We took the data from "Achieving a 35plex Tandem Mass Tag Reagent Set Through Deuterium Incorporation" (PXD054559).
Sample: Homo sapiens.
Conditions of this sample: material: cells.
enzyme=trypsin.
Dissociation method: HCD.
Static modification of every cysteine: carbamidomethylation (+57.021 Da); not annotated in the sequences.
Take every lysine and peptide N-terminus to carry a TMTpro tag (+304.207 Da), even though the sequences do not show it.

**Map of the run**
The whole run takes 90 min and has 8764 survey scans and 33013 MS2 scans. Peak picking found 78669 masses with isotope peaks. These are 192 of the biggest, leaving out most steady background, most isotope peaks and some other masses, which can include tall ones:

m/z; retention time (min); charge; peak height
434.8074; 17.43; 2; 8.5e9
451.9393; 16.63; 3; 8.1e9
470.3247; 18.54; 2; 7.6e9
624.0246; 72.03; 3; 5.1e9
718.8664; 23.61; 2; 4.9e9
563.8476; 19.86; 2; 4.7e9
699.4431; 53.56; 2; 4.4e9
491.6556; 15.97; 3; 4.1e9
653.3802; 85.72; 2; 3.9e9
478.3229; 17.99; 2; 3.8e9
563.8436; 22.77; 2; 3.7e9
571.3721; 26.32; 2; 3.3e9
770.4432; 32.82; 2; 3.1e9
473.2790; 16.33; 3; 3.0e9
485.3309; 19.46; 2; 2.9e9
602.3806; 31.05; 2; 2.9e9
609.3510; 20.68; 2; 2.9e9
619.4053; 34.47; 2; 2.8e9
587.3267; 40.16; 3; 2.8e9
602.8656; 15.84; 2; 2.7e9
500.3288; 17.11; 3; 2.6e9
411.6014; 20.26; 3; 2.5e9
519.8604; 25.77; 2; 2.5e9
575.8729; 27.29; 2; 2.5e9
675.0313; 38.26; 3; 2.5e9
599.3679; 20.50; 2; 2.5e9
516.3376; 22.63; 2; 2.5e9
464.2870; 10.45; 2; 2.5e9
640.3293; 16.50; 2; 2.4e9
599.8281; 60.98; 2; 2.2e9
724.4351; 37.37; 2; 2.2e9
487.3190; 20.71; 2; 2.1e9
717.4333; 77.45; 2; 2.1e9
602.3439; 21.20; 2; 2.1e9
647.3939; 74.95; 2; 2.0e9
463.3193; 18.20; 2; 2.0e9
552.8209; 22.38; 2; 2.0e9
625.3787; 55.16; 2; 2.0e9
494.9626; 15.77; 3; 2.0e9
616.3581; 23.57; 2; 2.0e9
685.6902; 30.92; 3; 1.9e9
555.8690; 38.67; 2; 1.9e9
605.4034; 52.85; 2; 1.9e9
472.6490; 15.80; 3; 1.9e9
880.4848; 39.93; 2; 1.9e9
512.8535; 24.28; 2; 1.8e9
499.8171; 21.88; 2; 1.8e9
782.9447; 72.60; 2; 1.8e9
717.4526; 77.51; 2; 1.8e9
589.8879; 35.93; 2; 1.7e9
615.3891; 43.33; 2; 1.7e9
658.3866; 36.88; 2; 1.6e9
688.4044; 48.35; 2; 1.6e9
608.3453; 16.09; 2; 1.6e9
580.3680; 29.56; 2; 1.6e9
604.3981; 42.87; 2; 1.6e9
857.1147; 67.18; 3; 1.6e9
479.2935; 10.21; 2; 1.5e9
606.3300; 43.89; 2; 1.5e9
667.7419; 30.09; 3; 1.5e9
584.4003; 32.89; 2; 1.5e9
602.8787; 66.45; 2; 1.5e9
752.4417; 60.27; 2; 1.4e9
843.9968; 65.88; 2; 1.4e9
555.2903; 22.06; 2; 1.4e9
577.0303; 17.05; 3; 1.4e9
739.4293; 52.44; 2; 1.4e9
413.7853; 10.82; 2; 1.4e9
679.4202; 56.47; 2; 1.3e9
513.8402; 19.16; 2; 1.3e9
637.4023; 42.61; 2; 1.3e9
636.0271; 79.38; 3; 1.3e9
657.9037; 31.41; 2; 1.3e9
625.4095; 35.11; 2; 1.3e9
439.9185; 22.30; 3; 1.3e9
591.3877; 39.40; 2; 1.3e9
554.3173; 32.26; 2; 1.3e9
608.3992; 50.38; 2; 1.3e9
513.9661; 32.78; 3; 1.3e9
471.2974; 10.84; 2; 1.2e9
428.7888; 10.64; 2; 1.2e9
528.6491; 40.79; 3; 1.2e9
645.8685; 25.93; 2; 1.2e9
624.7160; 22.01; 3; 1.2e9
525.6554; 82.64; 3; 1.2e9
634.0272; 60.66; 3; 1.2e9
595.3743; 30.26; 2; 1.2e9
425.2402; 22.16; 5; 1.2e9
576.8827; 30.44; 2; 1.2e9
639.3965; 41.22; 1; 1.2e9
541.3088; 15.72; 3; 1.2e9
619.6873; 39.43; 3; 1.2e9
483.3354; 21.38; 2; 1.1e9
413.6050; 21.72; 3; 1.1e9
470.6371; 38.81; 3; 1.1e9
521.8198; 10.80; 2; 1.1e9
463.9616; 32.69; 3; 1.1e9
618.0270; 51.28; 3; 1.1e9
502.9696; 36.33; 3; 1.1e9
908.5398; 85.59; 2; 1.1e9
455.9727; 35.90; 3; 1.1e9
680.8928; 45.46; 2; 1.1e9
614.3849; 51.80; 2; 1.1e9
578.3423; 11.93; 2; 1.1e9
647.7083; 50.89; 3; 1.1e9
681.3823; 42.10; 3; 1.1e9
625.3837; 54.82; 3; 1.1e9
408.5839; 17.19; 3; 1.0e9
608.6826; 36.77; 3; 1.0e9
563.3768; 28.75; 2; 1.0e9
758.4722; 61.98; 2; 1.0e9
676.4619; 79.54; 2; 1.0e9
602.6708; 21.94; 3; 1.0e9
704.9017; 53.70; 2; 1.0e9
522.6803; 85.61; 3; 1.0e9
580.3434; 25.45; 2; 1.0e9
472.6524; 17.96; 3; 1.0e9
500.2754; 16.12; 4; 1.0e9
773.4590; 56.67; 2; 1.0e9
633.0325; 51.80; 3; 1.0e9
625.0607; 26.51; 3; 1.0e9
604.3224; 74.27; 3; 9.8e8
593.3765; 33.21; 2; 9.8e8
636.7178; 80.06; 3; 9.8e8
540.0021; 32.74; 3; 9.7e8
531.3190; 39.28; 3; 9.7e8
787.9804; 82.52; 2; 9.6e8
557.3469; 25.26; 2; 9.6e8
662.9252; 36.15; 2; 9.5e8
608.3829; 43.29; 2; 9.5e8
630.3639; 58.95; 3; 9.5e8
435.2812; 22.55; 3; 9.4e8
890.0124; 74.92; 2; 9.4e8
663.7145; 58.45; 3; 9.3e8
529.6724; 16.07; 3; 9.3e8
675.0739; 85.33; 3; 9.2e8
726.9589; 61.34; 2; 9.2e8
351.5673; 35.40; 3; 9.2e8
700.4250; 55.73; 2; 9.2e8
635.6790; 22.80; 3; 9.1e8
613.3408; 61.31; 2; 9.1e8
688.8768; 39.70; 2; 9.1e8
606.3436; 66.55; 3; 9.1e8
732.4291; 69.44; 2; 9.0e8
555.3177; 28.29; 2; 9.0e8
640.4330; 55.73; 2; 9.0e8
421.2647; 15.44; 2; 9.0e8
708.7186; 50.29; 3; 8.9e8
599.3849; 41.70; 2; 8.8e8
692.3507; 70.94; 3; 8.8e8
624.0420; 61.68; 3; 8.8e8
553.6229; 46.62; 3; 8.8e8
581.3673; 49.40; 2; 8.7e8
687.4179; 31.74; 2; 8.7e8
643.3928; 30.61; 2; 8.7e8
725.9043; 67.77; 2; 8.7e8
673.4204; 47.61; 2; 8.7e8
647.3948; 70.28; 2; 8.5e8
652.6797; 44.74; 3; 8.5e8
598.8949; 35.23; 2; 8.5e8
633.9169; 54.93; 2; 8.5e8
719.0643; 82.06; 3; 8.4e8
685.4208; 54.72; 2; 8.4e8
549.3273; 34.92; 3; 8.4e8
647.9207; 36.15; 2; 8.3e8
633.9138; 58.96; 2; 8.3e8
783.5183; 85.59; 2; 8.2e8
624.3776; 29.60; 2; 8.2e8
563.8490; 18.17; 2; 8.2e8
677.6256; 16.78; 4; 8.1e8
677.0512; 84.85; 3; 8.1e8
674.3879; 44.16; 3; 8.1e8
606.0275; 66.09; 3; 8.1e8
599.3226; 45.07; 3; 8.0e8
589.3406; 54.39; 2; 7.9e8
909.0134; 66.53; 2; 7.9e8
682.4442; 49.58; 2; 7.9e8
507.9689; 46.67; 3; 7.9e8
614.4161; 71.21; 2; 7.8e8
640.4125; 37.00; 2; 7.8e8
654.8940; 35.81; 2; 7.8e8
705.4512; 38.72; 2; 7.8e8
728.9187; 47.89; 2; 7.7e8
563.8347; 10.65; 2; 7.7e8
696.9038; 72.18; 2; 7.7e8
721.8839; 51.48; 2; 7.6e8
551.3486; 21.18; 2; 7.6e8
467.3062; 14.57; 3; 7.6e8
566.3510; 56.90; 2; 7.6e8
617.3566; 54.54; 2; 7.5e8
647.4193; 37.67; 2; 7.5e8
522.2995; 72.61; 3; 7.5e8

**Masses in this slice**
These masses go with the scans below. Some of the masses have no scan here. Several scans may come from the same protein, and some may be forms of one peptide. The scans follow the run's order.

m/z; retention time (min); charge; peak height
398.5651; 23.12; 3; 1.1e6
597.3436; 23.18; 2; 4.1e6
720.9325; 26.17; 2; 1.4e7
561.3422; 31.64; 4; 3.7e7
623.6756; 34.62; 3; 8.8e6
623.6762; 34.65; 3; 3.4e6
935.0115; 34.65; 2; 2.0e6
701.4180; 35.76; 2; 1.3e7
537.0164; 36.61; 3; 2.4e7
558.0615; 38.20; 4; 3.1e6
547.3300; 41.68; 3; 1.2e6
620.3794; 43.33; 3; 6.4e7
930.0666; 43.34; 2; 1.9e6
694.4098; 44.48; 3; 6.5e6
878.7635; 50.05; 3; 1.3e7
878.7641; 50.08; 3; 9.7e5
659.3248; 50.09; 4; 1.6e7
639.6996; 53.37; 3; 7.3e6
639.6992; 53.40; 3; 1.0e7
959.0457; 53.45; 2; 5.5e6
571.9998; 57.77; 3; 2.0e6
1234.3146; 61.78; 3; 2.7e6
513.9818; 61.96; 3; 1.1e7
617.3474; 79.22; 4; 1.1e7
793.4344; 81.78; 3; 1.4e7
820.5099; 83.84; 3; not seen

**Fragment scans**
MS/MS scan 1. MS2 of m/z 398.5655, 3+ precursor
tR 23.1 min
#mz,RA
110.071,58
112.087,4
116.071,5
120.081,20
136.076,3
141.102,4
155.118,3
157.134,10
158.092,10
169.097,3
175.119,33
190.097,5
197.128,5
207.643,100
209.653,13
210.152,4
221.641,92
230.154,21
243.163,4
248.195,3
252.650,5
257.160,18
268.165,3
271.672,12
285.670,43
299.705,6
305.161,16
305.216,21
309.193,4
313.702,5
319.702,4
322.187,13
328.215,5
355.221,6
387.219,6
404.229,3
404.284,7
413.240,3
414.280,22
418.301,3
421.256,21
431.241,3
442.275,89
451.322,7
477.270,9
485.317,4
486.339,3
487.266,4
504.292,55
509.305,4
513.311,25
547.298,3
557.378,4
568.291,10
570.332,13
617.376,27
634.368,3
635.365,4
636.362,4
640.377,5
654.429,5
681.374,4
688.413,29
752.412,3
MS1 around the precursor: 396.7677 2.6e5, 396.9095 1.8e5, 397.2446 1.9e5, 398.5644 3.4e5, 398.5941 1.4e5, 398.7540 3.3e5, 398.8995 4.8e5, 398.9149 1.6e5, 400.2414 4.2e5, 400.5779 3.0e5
Plausible peptides:
* HALM(ox)VFR | 99%
Annotation: 110.071 is imm H; 112.087 is imm R-NH3; 120.081 is imm F; 158.092 is y1-NH3; 175.119 is y1; 221.641 is b1 2+; 257.160 is b2 2+; 305.161 is y2-NH3; 305.216 is tag ion; 313.702 is b3 2+; 322.187 is y2; 387.219 is b4 2+; 404.229 is y3-NH3; 414.280 is a1; 421.256 is y3; 442.275 is b1; 485.317 is a2; 504.292 is y4-CH4SO; 513.311 is b2; 568.291 is y4; 617.376 is y5-CH4SO; 681.374 is y5; 688.413 is y6-CH4SO; 752.412 is y6

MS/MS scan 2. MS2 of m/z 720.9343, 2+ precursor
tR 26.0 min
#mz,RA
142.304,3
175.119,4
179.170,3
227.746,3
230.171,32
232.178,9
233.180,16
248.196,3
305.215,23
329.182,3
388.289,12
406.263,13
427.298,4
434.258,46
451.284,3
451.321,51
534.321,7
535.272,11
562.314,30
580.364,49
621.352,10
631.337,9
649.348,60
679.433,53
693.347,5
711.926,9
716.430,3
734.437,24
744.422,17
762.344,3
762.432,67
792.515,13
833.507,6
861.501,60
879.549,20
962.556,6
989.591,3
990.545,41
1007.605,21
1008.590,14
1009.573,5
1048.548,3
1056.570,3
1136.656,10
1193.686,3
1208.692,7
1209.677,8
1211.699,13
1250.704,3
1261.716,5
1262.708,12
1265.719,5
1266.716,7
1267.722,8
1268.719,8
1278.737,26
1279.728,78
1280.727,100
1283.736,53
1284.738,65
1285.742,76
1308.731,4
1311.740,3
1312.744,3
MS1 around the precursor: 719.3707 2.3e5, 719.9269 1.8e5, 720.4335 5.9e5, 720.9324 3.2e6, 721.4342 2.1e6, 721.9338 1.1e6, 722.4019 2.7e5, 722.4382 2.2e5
Plausible peptides:
* EQSIVEK | 99%
Annotation: 305.215 is tag ion; 329.182 is QSI internal; 406.263 is a1; 434.258 is b1; 451.321 is y1; 534.321 is a2; 562.314 is b2; 580.364 is y2; 621.352 is a3; 631.337 is b3-H2O; 649.348 is b3; 679.433 is y3; 711.926 is precursor-H2O 2+; 734.437 is a4; 744.422 is b4-H2O; 762.432 is b4; 792.515 is y4; 833.507 is a5; 861.501 is b5; 879.549 is y5; 989.591 is y6-H2O; 990.545 is b6; 1007.605 is y6

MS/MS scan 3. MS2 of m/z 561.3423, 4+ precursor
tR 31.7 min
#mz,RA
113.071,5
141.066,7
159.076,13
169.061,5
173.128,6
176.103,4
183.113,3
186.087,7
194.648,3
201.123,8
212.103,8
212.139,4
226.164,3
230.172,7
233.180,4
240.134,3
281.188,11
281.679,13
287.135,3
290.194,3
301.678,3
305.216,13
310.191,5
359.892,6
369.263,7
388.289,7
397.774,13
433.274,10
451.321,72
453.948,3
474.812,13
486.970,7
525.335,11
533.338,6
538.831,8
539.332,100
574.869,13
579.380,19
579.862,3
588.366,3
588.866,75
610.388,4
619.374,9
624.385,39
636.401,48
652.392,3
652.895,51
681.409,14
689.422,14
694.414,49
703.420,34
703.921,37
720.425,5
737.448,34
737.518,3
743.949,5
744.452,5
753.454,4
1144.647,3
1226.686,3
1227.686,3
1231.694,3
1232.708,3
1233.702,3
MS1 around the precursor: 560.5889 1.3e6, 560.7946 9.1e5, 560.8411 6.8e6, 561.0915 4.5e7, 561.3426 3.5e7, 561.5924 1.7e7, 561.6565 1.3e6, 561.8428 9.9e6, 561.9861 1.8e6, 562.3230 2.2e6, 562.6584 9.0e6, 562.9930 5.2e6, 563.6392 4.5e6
Plausible peptides:
* KGPGEVAGTVTGQK selected as M+1 | 99%
Annotation: 141.066 is GT-H2O internal; 159.076 is GT internal; 173.128 is TV-CO internal; 183.113 is TV-H2O internal; 186.087 is GQ internal; 201.123 is TV internal; 212.103 is GPG internal; 226.164 is y1 2+; 281.679 is y2-NH3 2+; 287.135 is TGQ internal; 290.194 is y2 2+; 305.216 is tag ion; 310.191 is y3-NH3 2+; 369.263 is b1 2+; 397.774 is b2 2+; 451.321 is y1; 474.812 is b4 2+; 539.332 is b5 2+; 579.380 is y2; 579.862 is b6-H2O 2+; 588.866 is b6 2+; 619.374 is y3-NH3; 624.385 is b7 2+; 636.401 is y3; 652.895 is b8 2+; 694.414 is b9-H2O 2+; 703.420 is b9 2+; 703.921 is b9 2+ isotope; 720.425 is y4-NH3; 737.448 is y4; 737.518 is b1; 743.949 is b10-H2O 2+; 744.452 is b10-H2O 2+ isotope

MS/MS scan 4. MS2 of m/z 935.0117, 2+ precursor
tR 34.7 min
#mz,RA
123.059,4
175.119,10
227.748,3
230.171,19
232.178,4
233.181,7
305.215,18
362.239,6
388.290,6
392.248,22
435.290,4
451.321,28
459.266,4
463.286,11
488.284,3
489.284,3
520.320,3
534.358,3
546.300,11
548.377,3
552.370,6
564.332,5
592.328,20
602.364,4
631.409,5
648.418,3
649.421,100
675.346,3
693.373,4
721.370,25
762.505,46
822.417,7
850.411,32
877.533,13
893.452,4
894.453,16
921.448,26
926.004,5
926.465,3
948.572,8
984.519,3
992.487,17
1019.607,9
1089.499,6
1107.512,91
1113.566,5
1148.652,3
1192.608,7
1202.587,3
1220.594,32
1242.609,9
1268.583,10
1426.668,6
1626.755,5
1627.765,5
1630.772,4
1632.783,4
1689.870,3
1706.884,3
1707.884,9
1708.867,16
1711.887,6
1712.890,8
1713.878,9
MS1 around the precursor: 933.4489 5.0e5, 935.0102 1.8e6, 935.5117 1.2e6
Plausible peptides:
* SAEEEAADLPTK | 99%
Annotation: 305.215 is tag ion; 392.248 is b1; 435.290 is a2; 451.321 is y1; 463.286 is b2; 534.358 is y2-H2O; 552.370 is y2; 564.332 is a3; 592.328 is b3; 631.409 is y3-H2O; 649.421 is y3; 693.373 is a4; 721.370 is b4; 762.505 is y4; 822.417 is a5; 850.411 is b5; 877.533 is y5; 893.452 is a6; 921.448 is b6; 926.004 is precursor-H2O 2+; 948.572 is y6; 992.487 is b7; 1019.607 is y7; 1089.499 is b8-H2O; 1107.512 is b8; 1148.652 is y8; 1192.608 is a9; 1202.587 is b9-H2O; 1220.594 is b9

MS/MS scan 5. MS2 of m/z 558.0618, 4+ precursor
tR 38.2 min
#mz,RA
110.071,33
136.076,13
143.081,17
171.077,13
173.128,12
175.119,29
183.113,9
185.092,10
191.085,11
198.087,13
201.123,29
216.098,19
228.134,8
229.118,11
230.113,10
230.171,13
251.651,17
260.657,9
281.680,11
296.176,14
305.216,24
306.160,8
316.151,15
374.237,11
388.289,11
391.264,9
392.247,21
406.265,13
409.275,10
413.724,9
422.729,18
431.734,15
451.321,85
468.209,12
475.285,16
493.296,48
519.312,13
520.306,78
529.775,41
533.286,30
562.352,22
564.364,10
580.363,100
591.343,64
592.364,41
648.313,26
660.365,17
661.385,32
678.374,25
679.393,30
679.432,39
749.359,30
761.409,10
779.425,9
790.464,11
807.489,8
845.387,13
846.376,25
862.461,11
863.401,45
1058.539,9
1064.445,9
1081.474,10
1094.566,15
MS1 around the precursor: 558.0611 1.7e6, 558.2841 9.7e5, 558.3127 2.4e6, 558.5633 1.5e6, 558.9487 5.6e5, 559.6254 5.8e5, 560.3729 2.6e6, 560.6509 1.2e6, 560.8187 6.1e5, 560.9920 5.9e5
Plausible peptides:
* SQASTTVDINTQVEK | 99%
Annotation: 281.680 is y2-H2O 2+; 305.216 is tag ion; 316.151 is TVD internal; 392.247 is b1; 451.321 is y1; 520.306 is b2; 562.352 is y2-H2O; 580.363 is y2; 591.343 is b3; 660.365 is b4-H2O; 678.374 is b4; 679.432 is y3; 761.409 is b5-H2O; 779.425 is b5; 790.464 is y4-NH3; 807.489 is y4; 862.461 is b6-H2O; 1094.566 is b8

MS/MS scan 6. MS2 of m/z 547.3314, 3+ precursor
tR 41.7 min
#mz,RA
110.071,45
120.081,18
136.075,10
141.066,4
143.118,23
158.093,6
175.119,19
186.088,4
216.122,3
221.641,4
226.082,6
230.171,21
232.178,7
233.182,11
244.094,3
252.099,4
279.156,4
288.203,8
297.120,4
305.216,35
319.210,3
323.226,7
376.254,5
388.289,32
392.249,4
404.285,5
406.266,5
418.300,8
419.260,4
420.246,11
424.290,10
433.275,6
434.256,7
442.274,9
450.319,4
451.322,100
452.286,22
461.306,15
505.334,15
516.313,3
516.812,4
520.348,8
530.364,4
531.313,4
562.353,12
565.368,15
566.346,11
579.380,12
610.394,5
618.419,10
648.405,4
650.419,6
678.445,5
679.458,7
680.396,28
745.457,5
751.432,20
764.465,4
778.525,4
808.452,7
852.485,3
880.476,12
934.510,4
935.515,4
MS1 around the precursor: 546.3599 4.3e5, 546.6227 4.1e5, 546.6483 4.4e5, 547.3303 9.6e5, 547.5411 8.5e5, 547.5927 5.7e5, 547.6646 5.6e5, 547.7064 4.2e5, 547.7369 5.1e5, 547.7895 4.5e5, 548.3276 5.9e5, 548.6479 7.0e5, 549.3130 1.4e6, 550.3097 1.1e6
Plausible peptides: no peptide assigned

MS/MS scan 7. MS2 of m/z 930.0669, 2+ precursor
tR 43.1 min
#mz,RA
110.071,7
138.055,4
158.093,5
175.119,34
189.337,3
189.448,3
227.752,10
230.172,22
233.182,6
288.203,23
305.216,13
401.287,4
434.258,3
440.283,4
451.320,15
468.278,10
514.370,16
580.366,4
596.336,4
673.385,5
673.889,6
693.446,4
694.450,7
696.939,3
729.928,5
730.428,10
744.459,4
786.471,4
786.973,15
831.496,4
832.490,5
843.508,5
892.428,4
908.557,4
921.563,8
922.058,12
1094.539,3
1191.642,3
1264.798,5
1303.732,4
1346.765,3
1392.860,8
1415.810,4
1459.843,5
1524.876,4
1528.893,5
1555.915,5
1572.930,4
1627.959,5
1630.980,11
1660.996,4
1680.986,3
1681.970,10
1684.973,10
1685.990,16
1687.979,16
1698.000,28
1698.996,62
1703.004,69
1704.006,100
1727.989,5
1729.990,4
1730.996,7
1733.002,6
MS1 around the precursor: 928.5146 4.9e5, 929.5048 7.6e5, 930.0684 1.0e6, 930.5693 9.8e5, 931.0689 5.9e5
Plausible peptides:
* YQKSTELLIR | 99%
Annotation: 158.093 is y1-NH3; 175.119 is y1; 288.203 is y2; 305.216 is tag ion; 401.287 is y3; 440.283 is a1; 468.278 is b1; 514.370 is y4; 596.336 is b2; 673.385 is b6 2+; 673.889 is b6 2+ isotope; 729.928 is b7 2+; 744.459 is y6; 786.471 is b8 2+; 831.496 is y7

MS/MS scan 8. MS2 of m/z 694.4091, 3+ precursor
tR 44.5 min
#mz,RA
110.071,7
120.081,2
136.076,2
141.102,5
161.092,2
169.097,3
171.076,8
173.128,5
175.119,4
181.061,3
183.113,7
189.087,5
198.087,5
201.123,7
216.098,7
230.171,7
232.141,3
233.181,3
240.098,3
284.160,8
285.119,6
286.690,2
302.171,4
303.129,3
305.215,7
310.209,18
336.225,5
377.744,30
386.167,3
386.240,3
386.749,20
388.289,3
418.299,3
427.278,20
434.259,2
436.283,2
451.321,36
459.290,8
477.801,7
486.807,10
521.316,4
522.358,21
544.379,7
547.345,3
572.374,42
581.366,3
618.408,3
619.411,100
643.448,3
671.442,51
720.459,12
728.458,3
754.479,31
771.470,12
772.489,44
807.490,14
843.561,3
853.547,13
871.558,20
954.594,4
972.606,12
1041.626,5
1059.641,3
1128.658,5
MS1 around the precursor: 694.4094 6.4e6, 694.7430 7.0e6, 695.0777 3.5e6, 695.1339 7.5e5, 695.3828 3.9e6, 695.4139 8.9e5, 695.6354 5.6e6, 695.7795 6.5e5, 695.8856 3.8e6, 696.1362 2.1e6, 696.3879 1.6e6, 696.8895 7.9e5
Plausible peptides:
* PGLVTVTSSQSTPAK | 99%
Annotation: 141.102 is PA-CO internal; 161.092 is TS-CO internal; 169.097 is PA internal; 171.076 is TS-H2O internal; 173.128 is VT-CO internal; 183.113 is VT-H2O internal; 189.087 is TS internal; 198.087 is SQ-H2O internal; 201.123 is VT internal; 216.098 is SQ internal; 284.160 is TVT-H2O internal; 285.119 is SSQ-H2O internal; 302.171 is TVT internal; 303.129 is SSQ internal; 305.215 is tag ion; 310.209 is y3 2+; 451.321 is y1; 459.290 is b2; 522.358 is y2; 544.379 is a3; 572.374 is b3; 619.411 is y3; 643.448 is a4; 671.442 is b4; 720.459 is y4; 754.479 is b5-H2O; 772.489 is b5; 807.490 is y5; 843.561 is a6; 853.547 is b6-H2O; 871.558 is b6; 954.594 is b7-H2O; 972.606 is b7; 1041.626 is b8-H2O; 1059.641 is b8; 1128.658 is b9-H2O

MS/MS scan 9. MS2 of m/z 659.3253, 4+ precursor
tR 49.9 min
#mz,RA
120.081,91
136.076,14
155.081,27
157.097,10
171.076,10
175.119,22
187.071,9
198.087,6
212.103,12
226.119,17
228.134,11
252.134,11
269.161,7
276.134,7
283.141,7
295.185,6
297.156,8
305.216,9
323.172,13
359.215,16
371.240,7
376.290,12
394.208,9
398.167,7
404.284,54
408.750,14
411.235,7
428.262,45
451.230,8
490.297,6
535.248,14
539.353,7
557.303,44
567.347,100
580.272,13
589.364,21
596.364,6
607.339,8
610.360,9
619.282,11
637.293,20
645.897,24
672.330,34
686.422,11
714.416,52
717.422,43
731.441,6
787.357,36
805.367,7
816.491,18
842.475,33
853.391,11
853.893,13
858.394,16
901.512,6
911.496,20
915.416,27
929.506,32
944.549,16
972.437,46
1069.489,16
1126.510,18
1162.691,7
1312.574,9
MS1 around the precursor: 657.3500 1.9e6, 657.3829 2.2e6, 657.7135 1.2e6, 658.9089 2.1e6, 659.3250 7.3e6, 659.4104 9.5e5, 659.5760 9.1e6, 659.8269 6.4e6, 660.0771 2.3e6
Plausible peptides:
* VYFQSPPGAAGEGPGGADDEGPVR | 99%
Annotation: 120.081 is imm F; 136.076 is imm Y; 155.081 is PG internal; 175.119 is y1; 187.071 is GE internal; 212.103 is GPG internal; 226.119 is PGA internal; 252.134 is PPG internal; 276.134 is FQ internal; 283.141 is PGGA internal; 297.156 is PGAA internal; 305.216 is tag ion; 323.172 is PPGA internal; 371.240 is y3; 376.290 is a1; 394.208 is PPGAA internal; 398.167 is PGGAD internal; 404.284 is b1; 411.235 is y4-NH3; 428.262 is y4; 451.230 is PPGAAG internal; 535.248 is y11 2+; 539.353 is a2; 557.303 is y5; 567.347 is b2; 672.330 is y6; 686.422 is a3; 714.416 is b3; 787.357 is y7; 842.475 is b4; 853.391 is y19 2+; 853.893 is y19 2+ isotope; 858.394 is y8; 901.512 is a5; 911.496 is b5-H2O; 915.416 is y9; 929.506 is b5; 972.437 is y10; 1069.489 is y11; 1126.510 is y12; 1312.574 is y14

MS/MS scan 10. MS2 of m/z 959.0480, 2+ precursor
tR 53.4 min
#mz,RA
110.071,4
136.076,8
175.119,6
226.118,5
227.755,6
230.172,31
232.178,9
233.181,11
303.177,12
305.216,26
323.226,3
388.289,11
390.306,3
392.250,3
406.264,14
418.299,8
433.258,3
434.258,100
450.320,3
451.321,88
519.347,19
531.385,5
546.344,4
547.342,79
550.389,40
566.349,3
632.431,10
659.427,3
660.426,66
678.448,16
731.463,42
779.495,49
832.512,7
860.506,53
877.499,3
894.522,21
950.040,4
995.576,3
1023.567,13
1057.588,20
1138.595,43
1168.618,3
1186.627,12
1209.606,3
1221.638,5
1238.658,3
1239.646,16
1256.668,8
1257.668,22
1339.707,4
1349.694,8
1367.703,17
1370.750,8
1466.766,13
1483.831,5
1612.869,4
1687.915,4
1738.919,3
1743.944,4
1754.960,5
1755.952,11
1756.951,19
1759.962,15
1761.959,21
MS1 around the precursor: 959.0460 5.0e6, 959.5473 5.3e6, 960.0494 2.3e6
Plausible peptides:
* EIIAEYDTQVK | 99%
Annotation: 136.076 is imm Y; 305.216 is tag ion; 406.264 is a1; 434.258 is b1; 451.321 is y1; 519.347 is a2; 547.342 is b2; 550.389 is y2; 632.431 is a3; 660.426 is b3; 678.448 is y3; 731.463 is b4; 779.495 is y4; 832.512 is a5; 860.506 is b5; 877.499 is y5-NH3; 894.522 is y5; 950.040 is precursor-H2O 2+; 995.576 is a6; 1023.567 is b6; 1057.588 is y6; 1138.595 is b7; 1168.618 is y7-H2O; 1186.627 is y7; 1221.638 is b8-H2O; 1239.646 is b8; 1257.668 is y8; 1339.707 is a9; 1349.694 is b9-H2O; 1367.703 is b9; 1370.750 is y9; 1466.766 is b10; 1483.831 is y10

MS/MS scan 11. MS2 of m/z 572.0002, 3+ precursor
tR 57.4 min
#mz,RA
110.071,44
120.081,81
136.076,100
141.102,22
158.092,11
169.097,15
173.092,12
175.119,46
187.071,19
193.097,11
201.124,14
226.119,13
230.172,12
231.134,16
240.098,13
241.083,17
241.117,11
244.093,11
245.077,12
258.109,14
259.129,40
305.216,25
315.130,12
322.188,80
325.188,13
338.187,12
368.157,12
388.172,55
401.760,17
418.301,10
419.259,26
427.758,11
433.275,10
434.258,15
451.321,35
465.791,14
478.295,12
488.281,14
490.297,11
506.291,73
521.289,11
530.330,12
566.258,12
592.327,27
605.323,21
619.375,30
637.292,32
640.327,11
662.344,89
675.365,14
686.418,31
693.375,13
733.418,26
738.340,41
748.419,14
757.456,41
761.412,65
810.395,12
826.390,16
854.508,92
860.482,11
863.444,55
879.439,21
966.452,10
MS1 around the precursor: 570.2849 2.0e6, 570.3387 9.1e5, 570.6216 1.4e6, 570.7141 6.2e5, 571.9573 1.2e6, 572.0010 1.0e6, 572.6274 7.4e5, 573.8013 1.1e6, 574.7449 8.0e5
Plausible peptides:
* GAGN(deam)GVVPAGVILER | 98%
Annotation: 158.092 is y1-NH3; 175.119 is y1; 226.119 is PAG internal; 244.093 is AGN(deam) internal; 305.216 is tag ion; 325.188 is VPAG internal; 427.758 is y8 2+; 433.275 is b2; 490.297 is b3; 530.330 is y4; 605.323 is b4; 662.344 is b5; 686.418 is y6; 733.418 is a6; 757.456 is y7; 761.412 is b6; 854.508 is y8; 860.482 is b7

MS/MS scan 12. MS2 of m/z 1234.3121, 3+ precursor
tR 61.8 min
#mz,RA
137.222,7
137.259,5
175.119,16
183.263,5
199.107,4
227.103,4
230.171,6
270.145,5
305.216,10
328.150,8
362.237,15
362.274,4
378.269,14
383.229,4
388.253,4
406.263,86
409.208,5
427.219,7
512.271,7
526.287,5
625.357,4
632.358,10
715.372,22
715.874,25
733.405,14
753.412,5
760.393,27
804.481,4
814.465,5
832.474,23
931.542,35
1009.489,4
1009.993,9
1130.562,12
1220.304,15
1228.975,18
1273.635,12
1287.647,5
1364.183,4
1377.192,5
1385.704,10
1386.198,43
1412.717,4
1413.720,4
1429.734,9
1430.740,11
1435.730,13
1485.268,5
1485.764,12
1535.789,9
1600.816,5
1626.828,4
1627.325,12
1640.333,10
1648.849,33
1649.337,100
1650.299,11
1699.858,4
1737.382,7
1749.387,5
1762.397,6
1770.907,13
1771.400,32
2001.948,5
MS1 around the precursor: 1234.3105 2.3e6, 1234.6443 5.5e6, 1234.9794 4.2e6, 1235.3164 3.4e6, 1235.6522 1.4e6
Plausible peptides:
* TPETVVPTALELQPSTSTDRPVTSEPTSQATR | 90%
Annotation: 175.119 is y1; 270.145 is PTA internal; 305.216 is tag ion; 328.150 is PET internal; 378.269 is a1; 383.229 is PTAL internal; 406.263 is b1; 427.219 is PETV internal; 512.271 is PTALE internal; 526.287 is PETVV internal; 625.357 is PTALEL internal; 632.358 is b3; 715.372 is y13 2+; 715.874 is y13 2+ isotope; 733.405 is b4; 760.393 is y7; 804.481 is a5; 814.465 is b5-H2O; 832.474 is b5; 931.542 is b6; 1009.489 is y19 2+; 1009.993 is y19 2+ isotope; 1273.635 is y12; 1377.192 is y26-NH3 2+; 1385.704 is y26 2+; 1412.717 is y13-NH3; 1413.720 is y13-NH3 isotope; 1429.734 is y13; 1430.740 is y13 isotope

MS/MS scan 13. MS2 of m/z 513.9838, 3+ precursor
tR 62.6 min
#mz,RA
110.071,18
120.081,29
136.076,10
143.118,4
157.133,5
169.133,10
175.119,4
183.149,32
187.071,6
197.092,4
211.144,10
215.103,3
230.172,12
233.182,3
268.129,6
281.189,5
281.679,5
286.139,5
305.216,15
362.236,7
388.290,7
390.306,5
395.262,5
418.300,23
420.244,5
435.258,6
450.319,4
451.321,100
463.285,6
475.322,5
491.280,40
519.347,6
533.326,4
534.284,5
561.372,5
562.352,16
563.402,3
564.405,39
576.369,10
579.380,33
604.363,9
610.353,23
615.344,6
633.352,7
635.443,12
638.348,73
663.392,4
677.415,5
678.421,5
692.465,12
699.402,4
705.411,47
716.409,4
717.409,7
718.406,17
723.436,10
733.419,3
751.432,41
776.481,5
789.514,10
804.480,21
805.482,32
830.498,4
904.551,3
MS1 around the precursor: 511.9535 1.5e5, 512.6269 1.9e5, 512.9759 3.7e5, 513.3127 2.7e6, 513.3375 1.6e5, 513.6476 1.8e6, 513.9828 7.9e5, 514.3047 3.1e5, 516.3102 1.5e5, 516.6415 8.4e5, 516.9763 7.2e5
Plausible peptides:
* GEFLPLQK | 99%
Annotation: 120.081 is imm F; 183.149 is LP-CO internal; 211.144 is LP internal; 281.679 is y2-NH3 2+; 305.216 is tag ion; 362.236 is b1; 395.262 is y4 2+; 451.321 is y1; 463.285 is a2; 491.280 is b2; 561.372 is y2-H2O; 562.352 is y2-NH3; 579.380 is y2; 610.353 is a3; 638.348 is b3; 692.465 is y3; 723.436 is a4; 733.419 is b4-H2O; 751.432 is b4; 789.514 is y4
Likely also present: LTGEVVALK, charge 3, m/z 513.33; its peaks: 519.347 is b2; 564.405 is y2; 576.369 is b3; 635.443 is y3; 705.411 is b4; 804.480 is b5

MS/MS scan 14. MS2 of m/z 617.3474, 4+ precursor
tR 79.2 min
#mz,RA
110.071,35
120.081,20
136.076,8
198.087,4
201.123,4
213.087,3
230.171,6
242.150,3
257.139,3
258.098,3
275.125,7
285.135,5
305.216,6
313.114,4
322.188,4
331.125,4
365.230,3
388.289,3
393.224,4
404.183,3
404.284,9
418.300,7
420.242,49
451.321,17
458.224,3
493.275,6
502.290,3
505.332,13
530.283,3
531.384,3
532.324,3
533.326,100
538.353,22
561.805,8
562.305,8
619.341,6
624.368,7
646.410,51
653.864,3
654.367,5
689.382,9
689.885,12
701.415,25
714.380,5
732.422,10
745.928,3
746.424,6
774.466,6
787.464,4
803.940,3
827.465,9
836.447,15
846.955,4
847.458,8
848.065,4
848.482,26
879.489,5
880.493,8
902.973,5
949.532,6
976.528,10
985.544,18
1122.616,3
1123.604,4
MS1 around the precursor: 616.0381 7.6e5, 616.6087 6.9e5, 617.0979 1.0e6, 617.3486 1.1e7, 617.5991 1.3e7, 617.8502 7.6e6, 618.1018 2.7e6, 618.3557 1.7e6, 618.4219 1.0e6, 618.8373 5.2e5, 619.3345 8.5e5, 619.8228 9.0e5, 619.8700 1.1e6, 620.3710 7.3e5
Plausible peptides:
* DLIQSDIAALHHFYSK | 99%
Annotation: 110.071 is imm H; 120.081 is imm F; 136.076 is imm Y; 242.150 is IQ internal; 257.139 is HF-CO internal; 275.125 is HH internal; 285.135 is HF internal; 305.216 is tag ion; 313.114 is QSD-H2O internal; 322.188 is ALH internal; 331.125 is QSD internal; 393.224 is AALH internal; 420.242 is b1; 451.321 is y1; 493.275 is y5 2+; 505.332 is a2; 533.326 is b2; 538.353 is y2; 561.805 is y6 2+; 562.305 is y6 2+ isotope; 646.410 is b3; 653.864 is y8 2+; 654.367 is y8 2+ isotope; 689.382 is y9 2+; 689.885 is y9 2+ isotope; 701.415 is y3; 745.928 is y10 2+; 774.466 is b4; 846.955 is y12 2+; 847.458 is y12 2+ isotope; 848.482 is y4; 976.528 is b6; 985.544 is y5

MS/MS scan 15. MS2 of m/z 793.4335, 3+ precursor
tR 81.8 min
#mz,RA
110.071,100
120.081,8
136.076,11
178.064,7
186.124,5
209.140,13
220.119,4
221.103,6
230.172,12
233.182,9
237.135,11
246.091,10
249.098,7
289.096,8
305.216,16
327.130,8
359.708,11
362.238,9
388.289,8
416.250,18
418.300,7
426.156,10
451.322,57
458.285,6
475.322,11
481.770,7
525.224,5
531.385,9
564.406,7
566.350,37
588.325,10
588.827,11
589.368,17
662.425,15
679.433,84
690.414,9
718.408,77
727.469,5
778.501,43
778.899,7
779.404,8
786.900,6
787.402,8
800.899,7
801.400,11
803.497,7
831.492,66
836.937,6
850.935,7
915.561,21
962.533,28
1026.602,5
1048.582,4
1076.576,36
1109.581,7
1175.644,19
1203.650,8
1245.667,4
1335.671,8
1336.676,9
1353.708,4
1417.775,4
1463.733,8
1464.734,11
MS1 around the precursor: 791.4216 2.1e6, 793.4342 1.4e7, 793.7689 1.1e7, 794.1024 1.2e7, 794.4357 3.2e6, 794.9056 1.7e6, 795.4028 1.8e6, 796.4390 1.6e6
Plausible peptides:
* GLNELMNVCQHVLDK | 99%
Annotation: 110.071 is imm H; 209.140 is HV-CO internal; 237.135 is HV internal; 246.091 is MN internal; 289.096 is CQ internal; 305.216 is tag ion; 362.238 is b1; 426.156 is CQH internal; 451.322 is y1; 458.285 is y5 2+; 475.322 is b2; 525.224 is VCQH internal; 566.350 is y2; 589.368 is b3; 679.433 is y3; 690.414 is a4; 718.408 is b4; 778.501 is y4; 800.899 is b11 2+; 801.400 is b11 2+ isotope; 803.497 is a5; 831.492 is b5; 915.561 is y5; 962.533 is b6; 1026.602 is y6-NH3; 1048.582 is a7; 1076.576 is b7; 1175.644 is b8; 1203.650 is y7; 1335.671 is b9; 1336.676 is b9 isotope; 1463.733 is b10; 1464.734 is b10 isotope

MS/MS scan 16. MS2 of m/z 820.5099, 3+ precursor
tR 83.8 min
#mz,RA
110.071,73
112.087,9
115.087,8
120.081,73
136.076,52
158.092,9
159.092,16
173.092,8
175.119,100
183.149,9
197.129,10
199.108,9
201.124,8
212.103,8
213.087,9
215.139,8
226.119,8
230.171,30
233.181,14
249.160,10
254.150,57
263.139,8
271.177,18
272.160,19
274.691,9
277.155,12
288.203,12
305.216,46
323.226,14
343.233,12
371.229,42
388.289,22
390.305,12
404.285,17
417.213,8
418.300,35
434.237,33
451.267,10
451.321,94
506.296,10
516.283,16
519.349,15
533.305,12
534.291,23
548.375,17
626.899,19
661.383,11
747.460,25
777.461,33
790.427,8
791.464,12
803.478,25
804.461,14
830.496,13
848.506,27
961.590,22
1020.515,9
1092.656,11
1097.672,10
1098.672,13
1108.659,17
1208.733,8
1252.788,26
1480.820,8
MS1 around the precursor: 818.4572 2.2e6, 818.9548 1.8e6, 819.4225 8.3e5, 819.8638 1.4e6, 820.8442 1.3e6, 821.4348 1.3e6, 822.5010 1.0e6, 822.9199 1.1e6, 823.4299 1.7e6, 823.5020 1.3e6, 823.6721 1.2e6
Plausible peptides:
* LTLDTIFVPNTGKK | 90%
Annotation: 120.081 is imm F; 305.216 is tag ion; 390.305 is a1; 418.300 is b1; 451.321 is y1; 519.349 is b2; 626.899 is y6 2+; 747.460 is b4; 830.496 is b5-H2O; 848.506 is b5; 961.590 is b6; 1108.659 is b7; 1252.788 is y6

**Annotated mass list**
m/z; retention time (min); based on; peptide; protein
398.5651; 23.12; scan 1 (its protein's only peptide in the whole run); HALM(ox)VFR; SMPD4 (rests on one peptide)
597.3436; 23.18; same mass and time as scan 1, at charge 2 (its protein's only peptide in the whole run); HALM(ox)VFR; SMPD4 (rests on one peptide)
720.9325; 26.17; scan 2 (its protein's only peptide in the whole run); EQSIVEK; METTL3 (rests on one peptide)
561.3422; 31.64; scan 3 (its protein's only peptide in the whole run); KGPGEVAGTVTGQK selected as M+1; METTL3 (rests on one peptide)
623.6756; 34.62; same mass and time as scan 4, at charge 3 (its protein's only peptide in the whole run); SAEEEAADLPTK; PCNP (rests on one peptide)
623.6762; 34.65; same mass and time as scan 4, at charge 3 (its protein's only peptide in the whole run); SAEEEAADLPTK; PCNP (rests on one peptide)
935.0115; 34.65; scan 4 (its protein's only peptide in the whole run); SAEEEAADLPTK; PCNP (rests on one peptide)
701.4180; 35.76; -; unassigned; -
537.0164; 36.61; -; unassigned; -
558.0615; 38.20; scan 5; SQASTTVDINTQVEK; MDC1
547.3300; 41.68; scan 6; unassigned; -
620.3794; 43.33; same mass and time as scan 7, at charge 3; YQKSTELLIR; H3-3A (or a close relative)
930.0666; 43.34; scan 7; YQKSTELLIR; H3-3A (or a close relative)
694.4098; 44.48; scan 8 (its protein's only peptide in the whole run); PGLVTVTSSQSTPAK; DTL (rests on one peptide)
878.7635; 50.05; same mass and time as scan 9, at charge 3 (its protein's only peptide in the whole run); VYFQSPPGAAGEGPGGADDEGPVR; PPP1R14B (rests on one peptide)
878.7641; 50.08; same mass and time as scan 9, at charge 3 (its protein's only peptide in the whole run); VYFQSPPGAAGEGPGGADDEGPVR; PPP1R14B (rests on one peptide)
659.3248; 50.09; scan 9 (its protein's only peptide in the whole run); VYFQSPPGAAGEGPGGADDEGPVR; PPP1R14B (rests on one peptide)
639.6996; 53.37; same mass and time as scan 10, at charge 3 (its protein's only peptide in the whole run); EIIAEYDTQVK; SRGAP2 (or a close relative) (rests on one peptide)
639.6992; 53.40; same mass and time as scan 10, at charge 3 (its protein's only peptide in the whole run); EIIAEYDTQVK; SRGAP2 (or a close relative) (rests on one peptide)
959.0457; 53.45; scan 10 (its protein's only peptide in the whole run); EIIAEYDTQVK; SRGAP2 (or a close relative) (rests on one peptide)
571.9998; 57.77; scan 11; GAGN(deam)GVVPAGVILER; MDC1
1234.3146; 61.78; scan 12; TPETVVPTALELQPSTSTDRPVTSEPTSQATR; MDC1
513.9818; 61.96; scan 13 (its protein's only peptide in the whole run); GEFLPLQK; SHPRH (rests on one peptide)
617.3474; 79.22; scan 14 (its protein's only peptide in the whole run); DLIQSDIAALHHFYSK; SMYD2 (rests on one peptide)
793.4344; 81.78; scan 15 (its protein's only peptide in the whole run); GLNELMNVCQHVLDK; POLR1D (rests on one peptide)
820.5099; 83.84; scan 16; LTLDTIFVPNTGKK; VDAC3

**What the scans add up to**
- Scans 2 and 3: 2 peptides of N(6)-adenosine-methyltransferase catalytic subunit METTL3 (METTL3, Q86U44). These scans cover residues 164-177 and 257-263 of its 580 residues.
- Scans 5, 11 and 12: 3 peptides of Mediator of DNA damage checkpoint protein 1 (MDC1, Q14676). These scans cover residues 277-291, 513-527 and 1198-1229 of its 2089 residues.